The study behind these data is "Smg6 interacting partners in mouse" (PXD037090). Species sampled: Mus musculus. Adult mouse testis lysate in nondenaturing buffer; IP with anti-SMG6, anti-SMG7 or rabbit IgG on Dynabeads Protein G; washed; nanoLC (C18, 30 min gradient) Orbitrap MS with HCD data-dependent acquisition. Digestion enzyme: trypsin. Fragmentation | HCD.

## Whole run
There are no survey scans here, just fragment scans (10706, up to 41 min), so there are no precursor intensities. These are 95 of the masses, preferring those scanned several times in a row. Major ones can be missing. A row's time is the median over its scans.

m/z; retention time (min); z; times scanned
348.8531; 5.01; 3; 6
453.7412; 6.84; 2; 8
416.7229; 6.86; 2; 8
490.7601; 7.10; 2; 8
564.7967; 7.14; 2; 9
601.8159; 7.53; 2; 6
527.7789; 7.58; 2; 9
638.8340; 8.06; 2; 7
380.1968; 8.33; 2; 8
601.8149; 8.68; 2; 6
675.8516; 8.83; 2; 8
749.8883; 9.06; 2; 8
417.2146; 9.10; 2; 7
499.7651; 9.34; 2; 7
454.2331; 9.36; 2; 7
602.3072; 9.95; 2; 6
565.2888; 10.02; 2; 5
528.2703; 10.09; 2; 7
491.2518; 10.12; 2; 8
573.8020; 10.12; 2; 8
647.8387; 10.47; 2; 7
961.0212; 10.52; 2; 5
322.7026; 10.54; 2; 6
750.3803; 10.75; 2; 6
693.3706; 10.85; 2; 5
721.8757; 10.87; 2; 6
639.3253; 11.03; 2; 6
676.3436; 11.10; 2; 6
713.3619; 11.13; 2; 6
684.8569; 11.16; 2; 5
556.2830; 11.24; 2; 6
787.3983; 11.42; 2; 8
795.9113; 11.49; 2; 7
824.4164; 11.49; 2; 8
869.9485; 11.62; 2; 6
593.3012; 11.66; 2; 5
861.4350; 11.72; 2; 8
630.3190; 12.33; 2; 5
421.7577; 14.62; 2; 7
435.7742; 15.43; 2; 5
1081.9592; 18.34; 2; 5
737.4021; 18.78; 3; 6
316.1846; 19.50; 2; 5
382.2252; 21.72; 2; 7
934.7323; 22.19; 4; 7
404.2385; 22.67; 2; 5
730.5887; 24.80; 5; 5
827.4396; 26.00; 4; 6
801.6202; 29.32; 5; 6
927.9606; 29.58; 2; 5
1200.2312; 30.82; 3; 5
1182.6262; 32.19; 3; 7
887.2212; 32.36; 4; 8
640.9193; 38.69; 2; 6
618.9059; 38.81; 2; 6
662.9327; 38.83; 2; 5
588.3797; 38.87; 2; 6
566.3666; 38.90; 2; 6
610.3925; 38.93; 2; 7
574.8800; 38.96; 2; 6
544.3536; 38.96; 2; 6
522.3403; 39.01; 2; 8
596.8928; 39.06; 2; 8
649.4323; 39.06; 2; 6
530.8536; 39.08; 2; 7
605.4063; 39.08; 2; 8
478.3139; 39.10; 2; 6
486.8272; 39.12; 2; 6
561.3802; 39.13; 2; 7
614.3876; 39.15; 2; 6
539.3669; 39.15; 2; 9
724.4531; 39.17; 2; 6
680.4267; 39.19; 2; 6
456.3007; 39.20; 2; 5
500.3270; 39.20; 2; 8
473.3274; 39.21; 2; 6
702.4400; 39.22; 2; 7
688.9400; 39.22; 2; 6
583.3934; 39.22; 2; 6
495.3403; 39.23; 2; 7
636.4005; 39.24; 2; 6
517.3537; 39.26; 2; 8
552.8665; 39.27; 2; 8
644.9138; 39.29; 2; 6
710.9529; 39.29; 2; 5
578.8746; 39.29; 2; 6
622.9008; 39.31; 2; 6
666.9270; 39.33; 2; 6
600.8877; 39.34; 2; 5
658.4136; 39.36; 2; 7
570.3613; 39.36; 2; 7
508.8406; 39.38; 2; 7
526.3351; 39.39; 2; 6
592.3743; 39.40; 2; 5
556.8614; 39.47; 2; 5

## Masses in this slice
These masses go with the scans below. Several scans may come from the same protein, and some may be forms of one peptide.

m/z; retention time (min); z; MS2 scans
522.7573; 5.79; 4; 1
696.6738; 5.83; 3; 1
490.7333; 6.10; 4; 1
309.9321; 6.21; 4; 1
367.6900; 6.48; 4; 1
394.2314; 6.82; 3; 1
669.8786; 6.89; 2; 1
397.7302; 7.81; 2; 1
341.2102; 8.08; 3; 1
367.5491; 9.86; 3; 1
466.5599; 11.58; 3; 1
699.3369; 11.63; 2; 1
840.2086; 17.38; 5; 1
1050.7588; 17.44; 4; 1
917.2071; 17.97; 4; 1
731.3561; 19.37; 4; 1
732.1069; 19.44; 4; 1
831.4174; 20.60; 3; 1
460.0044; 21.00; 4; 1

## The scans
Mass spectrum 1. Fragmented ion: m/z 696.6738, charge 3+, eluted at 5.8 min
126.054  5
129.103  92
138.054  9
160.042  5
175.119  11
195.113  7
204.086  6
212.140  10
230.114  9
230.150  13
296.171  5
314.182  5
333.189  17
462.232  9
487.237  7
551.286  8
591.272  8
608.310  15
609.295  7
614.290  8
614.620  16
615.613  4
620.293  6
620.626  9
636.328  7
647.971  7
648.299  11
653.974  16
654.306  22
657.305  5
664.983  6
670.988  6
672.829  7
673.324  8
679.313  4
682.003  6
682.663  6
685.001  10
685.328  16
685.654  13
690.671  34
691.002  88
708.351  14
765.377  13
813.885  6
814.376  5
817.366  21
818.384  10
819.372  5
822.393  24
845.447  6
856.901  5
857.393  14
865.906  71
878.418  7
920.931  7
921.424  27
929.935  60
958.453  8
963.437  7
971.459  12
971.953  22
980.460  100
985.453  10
Matched peaks: 175.119 -> y1, 333.189 -> y3, 462.232 -> y4, 591.272 -> y5, 817.366 -> y7, 487.237 -> y8^2+, 551.286 -> y9^2+, 608.310 -> y10^2+, 672.829 -> y11^2+, 708.351 -> y12^2+, 765.377 -> y13^2+, 822.393 -> y14^2+, 865.906 -> y15^2+, 929.935 -> y16^2+, 620.293 -> y16^3+, 980.460 -> y17^2+, 653.974 -> y17^3+, 230.150 -> b2, 673.324 -> b6, 636.328 -> b11^2+, 813.885 -> b14^2+, 878.418 -> b15^2+, 856.901 -> y15-18^2+, 857.393 -> y15-17^2+, 920.931 -> y16-18^2+, 921.424 -> y16-17^2+, 971.459 -> y17-18^2+, 971.953 -> y17-17^2+, 212.140 -> b2-18, 690.671 -> p-18^3+, 691.002 -> p-17^3+, 230.114 -> internal TQ, 620.626 -> y16^3+ 13C, 654.306 -> y17^3+ 13C
Peptide call: KTQSNNAENKRPEEETGR, confident
Protein: Serine/threonine-protein kinase MARK2 (Mark2, Q05512)

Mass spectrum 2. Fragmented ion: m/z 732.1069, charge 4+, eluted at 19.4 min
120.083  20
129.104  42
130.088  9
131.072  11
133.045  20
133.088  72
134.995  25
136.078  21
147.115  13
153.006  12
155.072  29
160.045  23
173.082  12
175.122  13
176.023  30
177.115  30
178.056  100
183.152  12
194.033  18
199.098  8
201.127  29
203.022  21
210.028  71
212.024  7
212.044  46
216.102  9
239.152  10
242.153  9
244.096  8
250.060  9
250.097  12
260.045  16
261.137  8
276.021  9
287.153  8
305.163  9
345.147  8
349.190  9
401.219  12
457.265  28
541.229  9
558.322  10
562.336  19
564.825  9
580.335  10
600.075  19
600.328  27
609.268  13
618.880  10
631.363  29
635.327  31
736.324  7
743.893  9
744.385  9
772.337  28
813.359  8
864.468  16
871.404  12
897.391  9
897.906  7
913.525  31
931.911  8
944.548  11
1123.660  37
Matched peaks: 175.122 -> y1, 401.219 -> y3, 913.525 -> y8, 457.265 -> y8^2+, 1123.660 -> y10, 562.336 -> y10^2+, 618.880 -> y11^2+, 216.102 -> b3^2+, 736.324 -> b6, 541.229 -> b9^2+, 120.083 -> imm. F, 133.045 -> imm. C(cam)
Peptide call: NC(cam)RGTFC(cam)NAC(cam)TTNELPLPSSIKPER picked at isotope +3, likely; else NC(cam)RGTFC(cam)NAC(cam)TTN(deam)ELPLPSSIKPER picked at isotope +2, unlikely
The 1 Da shift has two readings: isotope or deamidation.
Protein: Isoform 2 of Protein RUFY3 (Rufy3, Q9D394-2) (or a close relative)

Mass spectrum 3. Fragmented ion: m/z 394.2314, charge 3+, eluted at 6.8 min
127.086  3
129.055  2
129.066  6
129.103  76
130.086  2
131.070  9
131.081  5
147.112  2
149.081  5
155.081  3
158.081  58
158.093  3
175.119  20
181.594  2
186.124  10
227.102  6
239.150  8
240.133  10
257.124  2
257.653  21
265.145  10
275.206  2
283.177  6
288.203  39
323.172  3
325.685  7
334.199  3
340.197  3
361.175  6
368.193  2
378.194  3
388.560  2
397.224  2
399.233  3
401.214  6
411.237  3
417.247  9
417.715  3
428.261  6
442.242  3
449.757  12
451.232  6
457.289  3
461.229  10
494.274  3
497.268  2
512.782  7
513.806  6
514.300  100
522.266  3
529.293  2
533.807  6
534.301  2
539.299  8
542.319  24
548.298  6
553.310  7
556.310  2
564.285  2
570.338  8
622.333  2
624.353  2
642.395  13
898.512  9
Matched peaks: 175.119 -> y1, 288.203 -> y2, 417.247 -> y3, 514.300 -> y4, 257.653 -> y4^2+, 642.395 -> y5, 898.512 -> y8, 449.757 -> y8^2+, 513.806 -> y9^2+, 542.319 -> y10^2+, 155.081 -> b2, 283.177 -> b3, 340.197 -> b4, 411.237 -> b5, 539.299 -> b6, 334.199 -> b7^2+, 158.093 -> y1-17, 399.233 -> y3-18, 497.268 -> y4-17, 533.807 -> y10-17^2+, 323.172 -> b4-17, 522.266 -> b6-17, 325.685 -> b7-17^2+, 127.086 -> a2, 388.560 -> p-17^3+, 129.066 -> internal GA, 186.124 -> internal GK, 227.102 -> internal PE, 257.124 -> internal GAQ
Peptide call: PGKGAQKPELR, confident
Protein: Isoform 2 of Protein RUFY3 (Rufy3, Q9D394-2) (or a close relative)

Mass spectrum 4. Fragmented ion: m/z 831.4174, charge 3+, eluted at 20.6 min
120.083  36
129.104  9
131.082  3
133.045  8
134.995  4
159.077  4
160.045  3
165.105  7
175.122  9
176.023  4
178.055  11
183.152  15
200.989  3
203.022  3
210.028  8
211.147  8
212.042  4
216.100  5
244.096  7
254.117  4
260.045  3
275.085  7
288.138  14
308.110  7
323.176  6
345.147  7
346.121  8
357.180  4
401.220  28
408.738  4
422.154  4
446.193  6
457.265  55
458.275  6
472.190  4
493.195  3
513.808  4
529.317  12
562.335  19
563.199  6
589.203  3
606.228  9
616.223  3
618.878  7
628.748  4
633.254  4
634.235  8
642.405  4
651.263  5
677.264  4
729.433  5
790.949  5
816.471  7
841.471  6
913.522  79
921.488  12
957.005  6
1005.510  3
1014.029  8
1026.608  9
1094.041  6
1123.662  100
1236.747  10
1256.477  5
Matched peaks: 175.122 -> y1, 401.220 -> y3, 529.317 -> y4, 642.405 -> y5, 729.433 -> y6, 816.471 -> y7, 408.738 -> y7^2+, 913.522 -> y8, 457.265 -> y8^2+, 1026.608 -> y9, 513.808 -> y9^2+, 1123.662 -> y10, 562.335 -> y10^2+, 1236.747 -> y11, 618.878 -> y11^2+, 790.949 -> y14^2+, 841.471 -> y15^2+, 921.488 -> y16^2+, 957.005 -> y17^2+, 1014.029 -> y18^2+, 1094.041 -> y19^2+, 159.077 -> b2, 651.263 -> b6, 1256.477 -> b11, 1005.510 -> y18-17^2+, 288.138 -> b3-18, 563.199 -> b5-17, 633.254 -> b6-18, 634.235 -> b6-17, 131.082 -> a2, 183.152 -> internal LP-28, 211.147 -> internal LP, 216.100 -> internal TN, 244.096 -> internal NE, 275.085 -> internal C(cam)N, 308.110 -> internal FC(cam), 345.147 -> internal TNE, 346.121 -> internal C(cam)NA, 357.180 -> internal NEL, 422.154 -> internal FC(cam)N, 446.193 -> internal TTNE, 493.195 -> internal FC(cam)NA, 120.083 -> imm. F, 133.045 -> imm. C(cam)
Peptide call: GTFC(cam)NAC(cam)TTNELPLPSSIKPER, probable
Protein: Isoform 2 of Protein RUFY3 (Rufy3, Q9D394-2) (or a close relative)

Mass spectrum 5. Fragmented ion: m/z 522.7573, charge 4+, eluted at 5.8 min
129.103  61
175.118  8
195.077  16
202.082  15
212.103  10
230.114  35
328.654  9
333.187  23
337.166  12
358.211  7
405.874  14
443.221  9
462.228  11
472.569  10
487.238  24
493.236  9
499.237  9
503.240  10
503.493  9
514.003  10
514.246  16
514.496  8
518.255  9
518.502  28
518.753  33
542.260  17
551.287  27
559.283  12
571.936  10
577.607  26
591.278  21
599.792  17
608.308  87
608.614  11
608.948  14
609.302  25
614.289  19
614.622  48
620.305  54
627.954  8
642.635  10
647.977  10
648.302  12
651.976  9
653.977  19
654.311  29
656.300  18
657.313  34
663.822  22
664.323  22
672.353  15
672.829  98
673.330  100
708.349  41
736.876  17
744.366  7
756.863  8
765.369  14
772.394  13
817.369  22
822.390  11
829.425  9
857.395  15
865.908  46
Same neutral mass as scan 1, in a different charge state and at about the same time. The peaks in common include scan 1's y9^2+, y10^2+, y11^2+, y12^2+, y13^2+, y14^2+, y15^2+ and y17^3+.
Matched peaks: 175.118 -> y1, 333.187 -> y3, 462.228 -> y4, 591.278 -> y5, 817.369 -> y7, 487.238 -> y8^2+, 551.287 -> y9^2+, 608.308 -> y10^2+, 405.874 -> y10^3+, 672.829 -> y11^2+, 708.349 -> y12^2+, 472.569 -> y12^3+, 765.369 -> y13^2+, 822.390 -> y14^2+, 865.908 -> y15^2+, 577.607 -> y15^3+, 653.977 -> y17^3+, 358.211 -> b3, 559.283 -> b5, 673.330 -> b6, 337.166 -> b6^2+, 744.366 -> b7, 599.792 -> y10-17^2+, 663.822 -> y11-18^2+, 664.323 -> y11-17^2+, 756.863 -> y13-17^2+, 857.395 -> y15-17^2+, 542.260 -> b5-17, 656.300 -> b6-17, 328.654 -> b6-17^2+, 518.255 -> p-18^4+, 518.502 -> p-17^4+, 202.082 -> internal SN, 212.103 -> internal TQ-18, 230.114 -> internal TQ, 518.753 -> p-17^4+ 13C, 654.311 -> y17^3+ 13C
Peptide call: KTQSNNAENKRPEEETGR, confident
Protein: Serine/threonine-protein kinase MARK2 (Mark2, Q05512)

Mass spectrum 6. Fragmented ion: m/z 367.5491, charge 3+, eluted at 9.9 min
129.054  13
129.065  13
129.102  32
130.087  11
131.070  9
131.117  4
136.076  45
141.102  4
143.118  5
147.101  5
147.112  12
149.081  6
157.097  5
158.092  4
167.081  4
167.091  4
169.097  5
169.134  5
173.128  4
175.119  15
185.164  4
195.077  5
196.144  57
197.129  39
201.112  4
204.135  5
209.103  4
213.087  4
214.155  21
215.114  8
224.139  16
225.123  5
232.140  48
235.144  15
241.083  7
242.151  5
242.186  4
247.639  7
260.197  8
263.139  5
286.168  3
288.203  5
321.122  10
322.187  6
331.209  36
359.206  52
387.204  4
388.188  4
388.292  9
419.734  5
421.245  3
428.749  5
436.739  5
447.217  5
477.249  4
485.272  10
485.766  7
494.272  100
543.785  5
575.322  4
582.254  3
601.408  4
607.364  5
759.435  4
Matched peaks: 147.112 -> y1, 260.197 -> y2, 388.292 -> y3, 601.408 -> y5, 494.272 -> y8^2+, 242.151 -> b2, 129.102 -> y1-18, 130.087 -> y1-17, 242.186 -> y2-18, 421.245 -> y7-18^2+, 485.272 -> y8-18^2+, 485.766 -> y8-17^2+, 224.139 -> b2-18, 225.123 -> b2-17, 214.155 -> a2
Peptide call: IQEENVKLK, confident
Protein: Isoform 2 of Protein RUFY3 (Rufy3, Q9D394-2) (or a close relative)

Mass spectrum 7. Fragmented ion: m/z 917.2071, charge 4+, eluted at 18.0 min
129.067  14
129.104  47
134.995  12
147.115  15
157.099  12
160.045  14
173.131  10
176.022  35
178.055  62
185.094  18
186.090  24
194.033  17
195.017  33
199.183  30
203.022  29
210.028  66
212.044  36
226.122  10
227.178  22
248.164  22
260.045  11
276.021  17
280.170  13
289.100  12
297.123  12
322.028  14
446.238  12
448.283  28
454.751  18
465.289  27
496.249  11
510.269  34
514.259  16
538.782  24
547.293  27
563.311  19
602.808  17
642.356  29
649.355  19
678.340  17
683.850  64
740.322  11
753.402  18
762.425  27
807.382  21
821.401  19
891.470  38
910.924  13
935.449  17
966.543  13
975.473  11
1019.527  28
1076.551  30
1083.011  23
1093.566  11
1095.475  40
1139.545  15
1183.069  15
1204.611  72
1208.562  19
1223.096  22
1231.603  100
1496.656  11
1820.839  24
Matched peaks: 147.115 -> y1, 248.164 -> y2, 448.283 -> y4, 563.311 -> y5, 678.340 -> y6, 807.382 -> y7, 935.449 -> y8, 1095.475 -> y9, 1208.562 -> y10, 1496.656 -> y12, 1820.839 -> y15, 910.924 -> y15^2+, 1083.011 -> y18^2+, 1139.545 -> y19^2+, 1183.069 -> y20^2+, 1231.603 -> y21^2+, 821.401 -> y21^3+, 227.178 -> b2, 465.289 -> b4, 762.425 -> b7, 891.470 -> b8, 446.238 -> b8^2+, 1019.527 -> b9, 510.269 -> b9^2+, 1076.551 -> b10, 538.782 -> b10^2+, 1204.611 -> b11, 602.808 -> b11^2+, 129.104 -> y1-18, 740.322 -> y12-17^2+, 199.183 -> a2, 157.099 -> internal PS-28, 185.094 -> internal PS, 186.090 -> internal QG, 226.122 -> internal QP, 289.100 -> internal C(cam)Q, 514.259 -> internal PSLSE, 642.356 -> internal PSLSEK
Peptide call: LLTHPAEEQGQPSLSEKPQVC(cam)QLC(cam)QEDDSLTK, probable
Protein: Isoform 2 of Protein RUFY3 (Rufy3, Q9D394-2) (or a close relative)

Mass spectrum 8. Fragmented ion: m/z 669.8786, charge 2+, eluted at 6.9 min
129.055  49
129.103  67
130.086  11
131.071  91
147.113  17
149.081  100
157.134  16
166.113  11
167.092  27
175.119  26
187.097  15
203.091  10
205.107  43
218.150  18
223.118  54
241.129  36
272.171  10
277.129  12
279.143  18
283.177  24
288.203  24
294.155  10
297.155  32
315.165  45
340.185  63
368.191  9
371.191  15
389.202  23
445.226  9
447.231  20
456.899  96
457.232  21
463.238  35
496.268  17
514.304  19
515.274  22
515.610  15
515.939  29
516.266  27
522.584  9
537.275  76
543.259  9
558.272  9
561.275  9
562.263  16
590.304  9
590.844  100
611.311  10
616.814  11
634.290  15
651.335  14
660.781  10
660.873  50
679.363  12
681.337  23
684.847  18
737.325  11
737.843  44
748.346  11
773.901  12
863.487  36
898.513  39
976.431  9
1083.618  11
Relative to scan 3, this peptide measures about 158.07 Da heavier. Shared peaks include that scan's y1, y2, y4 and y8.
Matched peaks: 175.119 -> y1, 288.203 -> y2, 514.304 -> y4, 898.513 -> y8, 590.844 -> y11^2+, 660.873 -> p-18^2+, 283.177 -> internal PGK, 340.185 -> internal PEL
Peptide call: GTPGKGAQKPELR, confident
Protein: Isoform 2 of Protein RUFY3 (Rufy3, Q9D394-2) (or a close relative)

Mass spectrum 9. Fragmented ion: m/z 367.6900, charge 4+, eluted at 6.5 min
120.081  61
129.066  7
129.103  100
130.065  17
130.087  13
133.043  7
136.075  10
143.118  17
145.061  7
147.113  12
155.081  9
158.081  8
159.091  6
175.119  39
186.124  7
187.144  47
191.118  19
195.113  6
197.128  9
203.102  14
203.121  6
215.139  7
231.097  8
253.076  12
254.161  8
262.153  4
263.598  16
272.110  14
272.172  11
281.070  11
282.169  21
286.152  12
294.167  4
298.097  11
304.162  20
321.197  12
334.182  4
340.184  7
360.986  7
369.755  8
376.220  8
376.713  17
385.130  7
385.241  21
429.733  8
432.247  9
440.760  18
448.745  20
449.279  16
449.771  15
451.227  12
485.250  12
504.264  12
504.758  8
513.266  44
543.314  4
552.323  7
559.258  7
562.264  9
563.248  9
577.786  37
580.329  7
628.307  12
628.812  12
Matched peaks: 147.113 -> y1, 385.241 -> y6^2+, 449.279 -> y7^2+, 298.097 -> b2, 385.130 -> b3, 129.103 -> y1-18, 130.087 -> y1-17, 440.760 -> y7-17^2+, 133.043 -> a1, 159.091 -> imm. W
Peptide call: C(cam)HSWQNRPVRK, probable
Protein: Low affinity immunoglobulin gamma Fc region receptor III-A (Fcgr4, A0A0B4J1G0)

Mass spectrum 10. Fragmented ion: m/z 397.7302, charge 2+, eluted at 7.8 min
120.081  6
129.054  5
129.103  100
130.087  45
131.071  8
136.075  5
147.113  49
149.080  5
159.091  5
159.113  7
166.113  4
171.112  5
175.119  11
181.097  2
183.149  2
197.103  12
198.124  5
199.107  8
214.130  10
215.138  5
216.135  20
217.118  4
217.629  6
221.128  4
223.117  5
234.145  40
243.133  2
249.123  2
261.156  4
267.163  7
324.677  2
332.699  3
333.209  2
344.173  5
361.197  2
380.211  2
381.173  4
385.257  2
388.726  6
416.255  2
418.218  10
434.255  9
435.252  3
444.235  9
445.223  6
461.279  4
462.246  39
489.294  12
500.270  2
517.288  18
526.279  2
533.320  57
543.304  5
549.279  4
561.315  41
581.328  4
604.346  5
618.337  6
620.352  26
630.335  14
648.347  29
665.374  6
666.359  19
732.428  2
Matched peaks: 147.113 -> y1, 234.145 -> y2, 333.209 -> y3, 361.197 -> b3, 462.246 -> b4, 561.315 -> b5, 648.347 -> b6, 324.677 -> b6^2+, 129.103 -> y1-18, 130.087 -> y1-17, 216.135 -> y2-18, 217.118 -> y2-17, 416.255 -> y4-18, 344.173 -> b3-17, 444.235 -> b4-18, 445.223 -> b4-17, 543.304 -> b5-18, 630.335 -> b6-18, 434.255 -> a4, 533.320 -> a5, 620.352 -> a6, 388.726 -> p-18^2+, 214.130 -> internal GR, 120.081 -> imm. F
Peptide call: FGRTVSK, likely; else GFRSLSK, unlikely
More than one peptide fits the precursor and some of the fragments.
Protein: Arginine and glutamate-rich protein 1 (Arglu1, Q3UL36), if the peptide is right

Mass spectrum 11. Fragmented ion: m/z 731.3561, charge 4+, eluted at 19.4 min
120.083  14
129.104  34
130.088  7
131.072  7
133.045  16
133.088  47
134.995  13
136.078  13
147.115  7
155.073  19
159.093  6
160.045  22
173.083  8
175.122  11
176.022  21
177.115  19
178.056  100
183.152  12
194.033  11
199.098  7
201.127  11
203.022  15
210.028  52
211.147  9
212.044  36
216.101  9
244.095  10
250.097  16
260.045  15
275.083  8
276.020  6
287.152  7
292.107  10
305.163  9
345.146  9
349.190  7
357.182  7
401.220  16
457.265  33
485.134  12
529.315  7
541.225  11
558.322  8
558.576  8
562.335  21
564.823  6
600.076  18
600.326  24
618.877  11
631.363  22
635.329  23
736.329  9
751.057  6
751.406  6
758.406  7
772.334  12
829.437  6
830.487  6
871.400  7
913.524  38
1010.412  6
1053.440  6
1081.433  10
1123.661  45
Against scan 4, the neutral mass is about 430.16 Da heavier. Recurring here: scan 4's y1, y3, y4, y8, y8^2+, y10, y10^2+ and y11^2+. Shifted by that mass: that scan's b6 to 1081.433 (b9 here).
Matched peaks: 175.122 -> y1, 401.220 -> y3, 529.315 -> y4, 913.524 -> y8, 457.265 -> y8^2+, 1123.661 -> y10, 562.335 -> y10^2+, 618.877 -> y11^2+, 275.083 -> b2, 216.101 -> b3^2+, 736.329 -> b6, 1010.412 -> b8, 1081.433 -> b9, 541.225 -> b9^2+, 345.146 -> internal TNE, 357.182 -> internal NEL, 120.083 -> imm. F, 133.045 -> imm. C(cam)
Peptide call: NC(cam)RGTFC(cam)NAC(cam)TTNELPLPSSIKPER, probable
Protein: Isoform 2 of Protein RUFY3 (Rufy3, Q9D394-2) (or a close relative)

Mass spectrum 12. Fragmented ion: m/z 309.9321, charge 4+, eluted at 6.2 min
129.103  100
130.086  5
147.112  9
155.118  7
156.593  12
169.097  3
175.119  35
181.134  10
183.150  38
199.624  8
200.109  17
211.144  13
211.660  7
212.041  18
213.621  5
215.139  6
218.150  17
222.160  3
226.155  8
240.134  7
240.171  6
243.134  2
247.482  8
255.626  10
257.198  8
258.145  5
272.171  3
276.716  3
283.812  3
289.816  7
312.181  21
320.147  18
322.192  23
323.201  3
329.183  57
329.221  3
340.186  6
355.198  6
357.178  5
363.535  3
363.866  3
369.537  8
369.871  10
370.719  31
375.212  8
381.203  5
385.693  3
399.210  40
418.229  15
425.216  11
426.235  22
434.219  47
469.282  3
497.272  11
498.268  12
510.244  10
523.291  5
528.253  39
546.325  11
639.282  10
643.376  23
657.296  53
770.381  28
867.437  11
Matched peaks: 175.119 -> y1, 312.181 -> y2, 156.593 -> y2^2+, 399.210 -> y3, 200.109 -> y3^2+, 528.253 -> y4, 657.296 -> y5, 770.381 -> y6, 385.693 -> y6^2+, 867.437 -> y7, 434.219 -> y7^2+, 289.816 -> y7^3+, 498.268 -> y8^2+, 375.212 -> y9^3+, 381.203 -> y3-18, 510.244 -> y4-18, 255.626 -> y4-18^2+, 639.282 -> y5-18, 320.147 -> y5-18^2+, 425.216 -> y7-18^2+, 523.291 -> b9-17^2+, 183.150 -> internal PL-28, 211.144 -> internal PL, 215.139 -> internal LE-28, 226.155 -> internal KP, 243.134 -> internal LE, 257.198 -> internal KK, 340.186 -> internal PLE
Peptide call: LKKPLEESHR, confident
Protein: Isoform 2 of Protein RUFY3 (Rufy3, Q9D394-2) (or a close relative)

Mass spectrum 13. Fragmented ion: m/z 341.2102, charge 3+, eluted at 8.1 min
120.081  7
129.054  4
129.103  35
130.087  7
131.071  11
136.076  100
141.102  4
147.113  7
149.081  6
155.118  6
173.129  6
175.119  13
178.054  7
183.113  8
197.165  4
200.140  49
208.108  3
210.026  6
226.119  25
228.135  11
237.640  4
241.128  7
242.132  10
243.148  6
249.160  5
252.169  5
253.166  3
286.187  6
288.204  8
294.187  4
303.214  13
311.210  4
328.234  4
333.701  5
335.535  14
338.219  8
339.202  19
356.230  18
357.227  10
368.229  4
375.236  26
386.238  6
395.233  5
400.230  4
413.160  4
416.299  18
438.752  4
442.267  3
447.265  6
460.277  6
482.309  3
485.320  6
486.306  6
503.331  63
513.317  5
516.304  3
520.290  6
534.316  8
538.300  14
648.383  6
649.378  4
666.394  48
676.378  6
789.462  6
Matched peaks: 147.113 -> y1, 303.214 -> y2, 416.299 -> y3, 503.331 -> y4, 252.169 -> y4^2+, 666.394 -> y5, 333.701 -> y5^2+, 447.265 -> y7^2+, 243.148 -> b2, 356.230 -> b3, 129.103 -> y1-18, 130.087 -> y1-17, 286.187 -> y2-17, 200.140 -> y3-17^2+, 485.320 -> y4-18, 486.306 -> y4-17, 648.383 -> y5-18, 438.752 -> y7-17^2+, 226.119 -> b2-17, 338.219 -> b3-18, 339.202 -> b3-17, 328.234 -> a3, 335.535 -> p-17^3+, 228.135 -> internal NI, 357.227 -> internal SIR, 520.290 -> internal YSIR, 136.076 -> imm. Y
Peptide call: KNIYSIRK, confident
Protein: Immunoglobulin G-binding protein A (spa, P38507, Staphylococcus aureus), a common contaminant

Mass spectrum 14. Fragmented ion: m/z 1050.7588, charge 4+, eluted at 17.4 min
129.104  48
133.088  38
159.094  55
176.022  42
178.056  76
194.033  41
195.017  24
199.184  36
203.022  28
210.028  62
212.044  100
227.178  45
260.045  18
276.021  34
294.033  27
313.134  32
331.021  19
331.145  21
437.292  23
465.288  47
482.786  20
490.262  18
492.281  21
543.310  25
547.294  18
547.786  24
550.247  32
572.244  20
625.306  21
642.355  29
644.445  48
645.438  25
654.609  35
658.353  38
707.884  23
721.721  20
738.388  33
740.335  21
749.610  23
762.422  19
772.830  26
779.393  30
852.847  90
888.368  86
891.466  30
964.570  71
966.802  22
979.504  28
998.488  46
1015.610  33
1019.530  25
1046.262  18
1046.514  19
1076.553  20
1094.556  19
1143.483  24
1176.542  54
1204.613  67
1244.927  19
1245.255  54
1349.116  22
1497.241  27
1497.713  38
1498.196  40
Matched peaks: 550.247 -> y4, 779.393 -> y6, 979.504 -> y8, 490.262 -> y8^2+, 1176.542 -> y19^2+, 1244.927 -> y32^3+, 227.178 -> b2, 465.288 -> b4, 762.422 -> b7, 891.466 -> b8, 1019.530 -> b9, 1076.553 -> b10, 1204.613 -> b11, 199.184 -> a2, 437.292 -> a4, 642.355 -> internal PSLSEK, 1245.255 -> y32^3+ 13C
Peptide call: LLTHPAEEQGQPSLSEKPQVC(cam)QLC(cam)QEDDSLTKNTC(cam)R picked at isotope +3, likely; else LLTHPAEEQGQPSLSEKPQVC(cam)Q(deam)LC(cam)QEDDSLTKNTC(cam)R picked at isotope +2, unlikely; else LLTHPAEEQGQPSLSEKPQVC(cam)QLC(cam)Q(deam)EDDSLTKNTC(cam)R picked at isotope +2, unlikely; else LLTHPAEEQGQPSLSEKPQ(deam)VC(cam)QLC(cam)QEDDSLTKNTC(cam)R picked at isotope +2, unlikely
The 1 Da shift has two readings: isotope or deamidation.
Protein: Isoform 2 of Protein RUFY3 (Rufy3, Q9D394-2) (or a close relative)

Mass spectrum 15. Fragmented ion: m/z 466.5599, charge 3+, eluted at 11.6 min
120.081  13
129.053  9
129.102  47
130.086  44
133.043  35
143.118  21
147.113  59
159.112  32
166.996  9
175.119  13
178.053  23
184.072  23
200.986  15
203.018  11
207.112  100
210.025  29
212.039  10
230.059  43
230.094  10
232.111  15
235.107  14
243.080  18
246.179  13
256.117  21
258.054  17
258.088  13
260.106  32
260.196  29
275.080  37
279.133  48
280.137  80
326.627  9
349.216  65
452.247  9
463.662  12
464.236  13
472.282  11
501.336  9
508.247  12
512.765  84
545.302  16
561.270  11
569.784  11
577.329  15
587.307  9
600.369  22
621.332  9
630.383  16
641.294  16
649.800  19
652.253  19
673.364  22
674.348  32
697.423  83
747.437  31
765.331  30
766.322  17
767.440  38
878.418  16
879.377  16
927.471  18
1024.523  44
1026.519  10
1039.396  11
Matched peaks: 147.113 -> y1, 260.196 -> y2, 501.336 -> y4, 630.383 -> y5, 767.440 -> y6, 927.471 -> y7, 464.236 -> y7^2+, 1024.523 -> y8, 512.765 -> y8^2+, 569.784 -> y9^2+, 649.800 -> y10^2+, 260.106 -> b2, 129.102 -> y1-18, 130.086 -> y1-17, 561.270 -> y9-17^2+, 641.294 -> y10-17^2+, 232.111 -> a2, 508.247 -> internal HEQL, 652.253 -> internal PC(cam)HEQ, 765.331 -> internal PC(cam)HEQL, 133.043 -> imm. C(cam)
Peptide call: VC(cam)NPC(cam)HEQLIK, confident
Protein: Isoform 2 of Protein RUFY3 (Rufy3, Q9D394-2) (or a close relative)

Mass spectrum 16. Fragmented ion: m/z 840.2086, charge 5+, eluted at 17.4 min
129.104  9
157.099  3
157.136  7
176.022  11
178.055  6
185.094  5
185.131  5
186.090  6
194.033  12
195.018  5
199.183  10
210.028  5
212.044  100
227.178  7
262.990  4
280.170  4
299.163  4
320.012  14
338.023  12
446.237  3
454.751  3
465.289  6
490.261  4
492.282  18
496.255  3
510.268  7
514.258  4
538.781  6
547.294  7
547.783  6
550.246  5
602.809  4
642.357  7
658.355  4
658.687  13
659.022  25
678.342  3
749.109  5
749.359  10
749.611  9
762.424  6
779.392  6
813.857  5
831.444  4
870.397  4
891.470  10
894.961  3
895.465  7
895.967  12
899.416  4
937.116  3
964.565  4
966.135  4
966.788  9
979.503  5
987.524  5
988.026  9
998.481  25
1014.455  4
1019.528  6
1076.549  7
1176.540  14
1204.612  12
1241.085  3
Compared with scan 7, this peptide measures about 531.21 Da heavier. Recurring here: that scan's b8, b8^2+, b9, b9^2+, b10, b10^2+, b11 and b11^2+. Shifted by that mass, divided by the ion's charge: that scan's y4 to 979.503 (y8 here), y15^2+ to 1176.540 (y19^2+ here), y21^3+ to 998.481 (y25^3+ here).
Matched peaks: 550.246 -> y4, 678.342 -> y5, 779.392 -> y6, 979.503 -> y8, 490.261 -> y8^2+, 813.857 -> y13^2+, 870.397 -> y14^2+, 1014.455 -> y16^2+, 1176.540 -> y19^2+, 899.416 -> y22^3+, 937.116 -> y23^3+, 966.135 -> y24^3+, 998.481 -> y25^3+, 227.178 -> b2, 465.289 -> b4, 762.424 -> b7, 891.470 -> b8, 446.237 -> b8^2+, 1019.528 -> b9, 510.268 -> b9^2+, 1076.549 -> b10, 538.781 -> b10^2+, 1204.612 -> b11, 602.809 -> b11^2+, 199.183 -> a2, 514.258 -> internal PSLSE, 642.357 -> internal PSLSEK
Peptide call: LLTHPAEEQGQPSLSEKPQVC(cam)QLC(cam)QEDDSLTKNTC(cam)R, probable
Protein: Isoform 2 of Protein RUFY3 (Rufy3, Q9D394-2) (or a close relative)

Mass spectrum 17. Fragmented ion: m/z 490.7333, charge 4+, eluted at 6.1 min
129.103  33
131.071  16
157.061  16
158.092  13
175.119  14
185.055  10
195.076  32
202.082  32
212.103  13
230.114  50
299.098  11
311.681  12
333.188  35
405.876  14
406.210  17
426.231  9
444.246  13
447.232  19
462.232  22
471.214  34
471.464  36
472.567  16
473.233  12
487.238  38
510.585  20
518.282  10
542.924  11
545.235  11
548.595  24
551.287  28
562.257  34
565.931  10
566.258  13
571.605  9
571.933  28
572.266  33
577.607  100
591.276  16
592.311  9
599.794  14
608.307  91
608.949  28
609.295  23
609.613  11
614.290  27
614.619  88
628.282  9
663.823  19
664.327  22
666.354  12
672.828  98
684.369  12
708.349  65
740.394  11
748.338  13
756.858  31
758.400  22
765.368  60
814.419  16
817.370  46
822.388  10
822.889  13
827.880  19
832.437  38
Against scan 1, the neutral mass is about 128.10 Da lighter. The peaks in common include scan 1's y7, y8^2+, y9^2+, y10^2+, y11^2+, y12^2+, y13^2+ and y14^2+. Shifted by that mass, divided by the ion's charge: scan 1's b6 to 545.235 (b5 here), y16^3+ to 577.607 (y15^3+ here).
Matched peaks: 175.119 -> y1, 333.188 -> y3, 462.232 -> y4, 591.276 -> y5, 817.370 -> y7, 487.238 -> y8^2+, 551.287 -> y9^2+, 608.307 -> y10^2+, 405.876 -> y10^3+, 672.828 -> y11^2+, 708.349 -> y12^2+, 472.567 -> y12^3+, 765.368 -> y13^2+, 510.585 -> y13^3+, 822.388 -> y14^2+, 548.595 -> y14^3+, 577.607 -> y15^3+, 230.114 -> b2, 545.235 -> b5, 158.092 -> y1-17, 599.794 -> y10-17^2+, 663.823 -> y11-18^2+, 756.858 -> y13-17^2+, 212.103 -> b2-18, 202.082 -> internal SN, 406.210 -> y10^3+ 13C, 664.327 -> y11-18^2+ 13C, 822.889 -> y14^2+ 13C
Peptide call: TQSNNAENKRPEEETGR, confident
Protein: Serine/threonine-protein kinase MARK2 (Mark2, Q05512)

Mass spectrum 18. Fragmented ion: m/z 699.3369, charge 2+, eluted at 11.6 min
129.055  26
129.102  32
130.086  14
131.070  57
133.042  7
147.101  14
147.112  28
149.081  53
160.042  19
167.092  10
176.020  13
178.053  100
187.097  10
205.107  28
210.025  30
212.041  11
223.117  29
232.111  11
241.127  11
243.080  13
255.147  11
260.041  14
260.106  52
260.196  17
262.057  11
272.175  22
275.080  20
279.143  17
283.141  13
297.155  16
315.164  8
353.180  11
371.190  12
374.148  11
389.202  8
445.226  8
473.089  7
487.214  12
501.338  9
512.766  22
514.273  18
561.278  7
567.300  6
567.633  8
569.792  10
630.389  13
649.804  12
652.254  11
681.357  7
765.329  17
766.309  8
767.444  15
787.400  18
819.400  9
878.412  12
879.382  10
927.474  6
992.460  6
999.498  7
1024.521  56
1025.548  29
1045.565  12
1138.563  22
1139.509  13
The same neutral mass as scan 15, in a different charge state and at about the same time. The peaks in common include that scan's y4, y5, y6, y7, y8, y8^2+, y9^2+ and y10^2+.
Matched peaks: 147.112 -> y1, 260.196 -> y2, 501.338 -> y4, 630.389 -> y5, 767.444 -> y6, 927.474 -> y7, 1024.521 -> y8, 512.766 -> y8^2+, 1138.563 -> y9, 569.792 -> y9^2+, 649.804 -> y10^2+, 260.106 -> b2, 374.148 -> b3, 129.102 -> y1-18, 130.086 -> y1-17, 561.278 -> y9-17^2+, 232.111 -> a2, 353.180 -> internal EQL-18, 371.190 -> internal EQL, 652.254 -> internal PC(cam)HEQ, 765.329 -> internal PC(cam)HEQL, 133.042 -> imm. C(cam)
Peptide call: VC(cam)NPC(cam)HEQLIK, confident
Protein: Isoform 2 of Protein RUFY3 (Rufy3, Q9D394-2) (or a close relative)

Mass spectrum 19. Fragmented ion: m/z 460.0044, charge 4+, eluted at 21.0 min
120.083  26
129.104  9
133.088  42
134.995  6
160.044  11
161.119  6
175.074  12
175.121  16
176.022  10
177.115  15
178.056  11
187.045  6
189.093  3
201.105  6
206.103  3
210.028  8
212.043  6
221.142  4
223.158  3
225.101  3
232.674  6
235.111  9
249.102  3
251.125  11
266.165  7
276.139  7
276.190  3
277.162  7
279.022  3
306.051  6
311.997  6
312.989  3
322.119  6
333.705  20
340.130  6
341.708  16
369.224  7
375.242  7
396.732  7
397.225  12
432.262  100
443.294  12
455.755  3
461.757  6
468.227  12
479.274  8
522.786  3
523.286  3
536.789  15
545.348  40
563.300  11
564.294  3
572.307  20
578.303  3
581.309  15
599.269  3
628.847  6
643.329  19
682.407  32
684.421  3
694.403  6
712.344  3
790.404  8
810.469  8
Matched peaks: 175.121 -> y1, 375.242 -> y3, 432.262 -> y4, 545.348 -> y5, 682.407 -> y6, 341.708 -> y6^2+, 810.469 -> y7, 479.274 -> y8^2+, 536.789 -> y9^2+, 572.307 -> y10^2+, 628.847 -> y11^2+, 340.130 -> b3, 468.227 -> b4, 581.309 -> b5, 694.403 -> b6, 578.303 -> b10^2+, 396.732 -> y7-18^2+, 397.225 -> y7-17^2+, 322.119 -> b3-18, 563.300 -> b5-18, 175.074 -> a2, 225.101 -> internal SH, 266.165 -> internal HK, 276.139 -> internal FQ, 120.083 -> imm. F
Peptide call: DSHKLLADFQHIGSIR, probable
Protein: Ly6/PLAUR domain-containing protein 4 (Lypd4, Q8BVP6)

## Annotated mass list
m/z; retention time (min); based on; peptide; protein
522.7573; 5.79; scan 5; KTQSNNAENKRPEEETGR; Mark2
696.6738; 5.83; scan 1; KTQSNNAENKRPEEETGR; Mark2
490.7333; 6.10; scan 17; TQSNNAENKRPEEETGR; Mark2
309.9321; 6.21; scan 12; LKKPLEESHR; Rufy3 (or a close relative)
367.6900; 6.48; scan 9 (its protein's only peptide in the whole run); C(cam)HSWQNRPVRK; Fcgr4 (rests on one peptide)
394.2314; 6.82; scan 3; PGKGAQKPELR; Rufy3 (or a close relative)
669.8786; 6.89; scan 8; GTPGKGAQKPELR; Rufy3 (or a close relative)
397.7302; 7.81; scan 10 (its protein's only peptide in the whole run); FGRTVSK (uncertain); Arglu1, if the peptide is right (rests on one peptide)
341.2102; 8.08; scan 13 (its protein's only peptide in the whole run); KNIYSIRK; spa of Staphylococcus aureus, a contaminant (rests on one peptide)
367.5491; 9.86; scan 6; IQEENVKLK; Rufy3 (or a close relative)
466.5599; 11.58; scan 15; VC(cam)NPC(cam)HEQLIK; Rufy3 (or a close relative)
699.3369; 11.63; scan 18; VC(cam)NPC(cam)HEQLIK; Rufy3 (or a close relative)
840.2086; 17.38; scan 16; LLTHPAEEQGQPSLSEKPQVC(cam)QLC(cam)QEDDSLTKNTC(cam)R; Rufy3 (or a close relative)
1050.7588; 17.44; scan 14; LLTHPAEEQGQPSLSEKPQVC(cam)QLC(cam)QEDDSLTKNTC(cam)R picked at isotope +3 (uncertain); Rufy3 (or a close relative)
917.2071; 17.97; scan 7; LLTHPAEEQGQPSLSEKPQVC(cam)QLC(cam)QEDDSLTK; Rufy3 (or a close relative)
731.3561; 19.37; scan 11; NC(cam)RGTFC(cam)NAC(cam)TTNELPLPSSIKPER; Rufy3 (or a close relative)
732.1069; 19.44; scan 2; NC(cam)RGTFC(cam)NAC(cam)TTNELPLPSSIKPER picked at isotope +3 (uncertain); Rufy3 (or a close relative)
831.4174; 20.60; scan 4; GTFC(cam)NAC(cam)TTNELPLPSSIKPER; Rufy3 (or a close relative)
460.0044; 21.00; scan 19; DSHKLLADFQHIGSIR; Lypd4

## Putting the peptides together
- Scans 1, 5 and 17: 2 peptides of Serine/threonine-protein kinase MARK2 (Mark2, Q05512). These scans cover residues 425-442 of its 776 residues.
- Scans 2, 3, 4, 6, 7, 8, 11, 12, 14, 15, 16 and 18: 9 peptides of Isoform 2 of Protein RUFY3 (Rufy3, Q9D394-2). These scans cover residues 555-567 and 574-662 of its 665 residues. Each could also come from a close relative.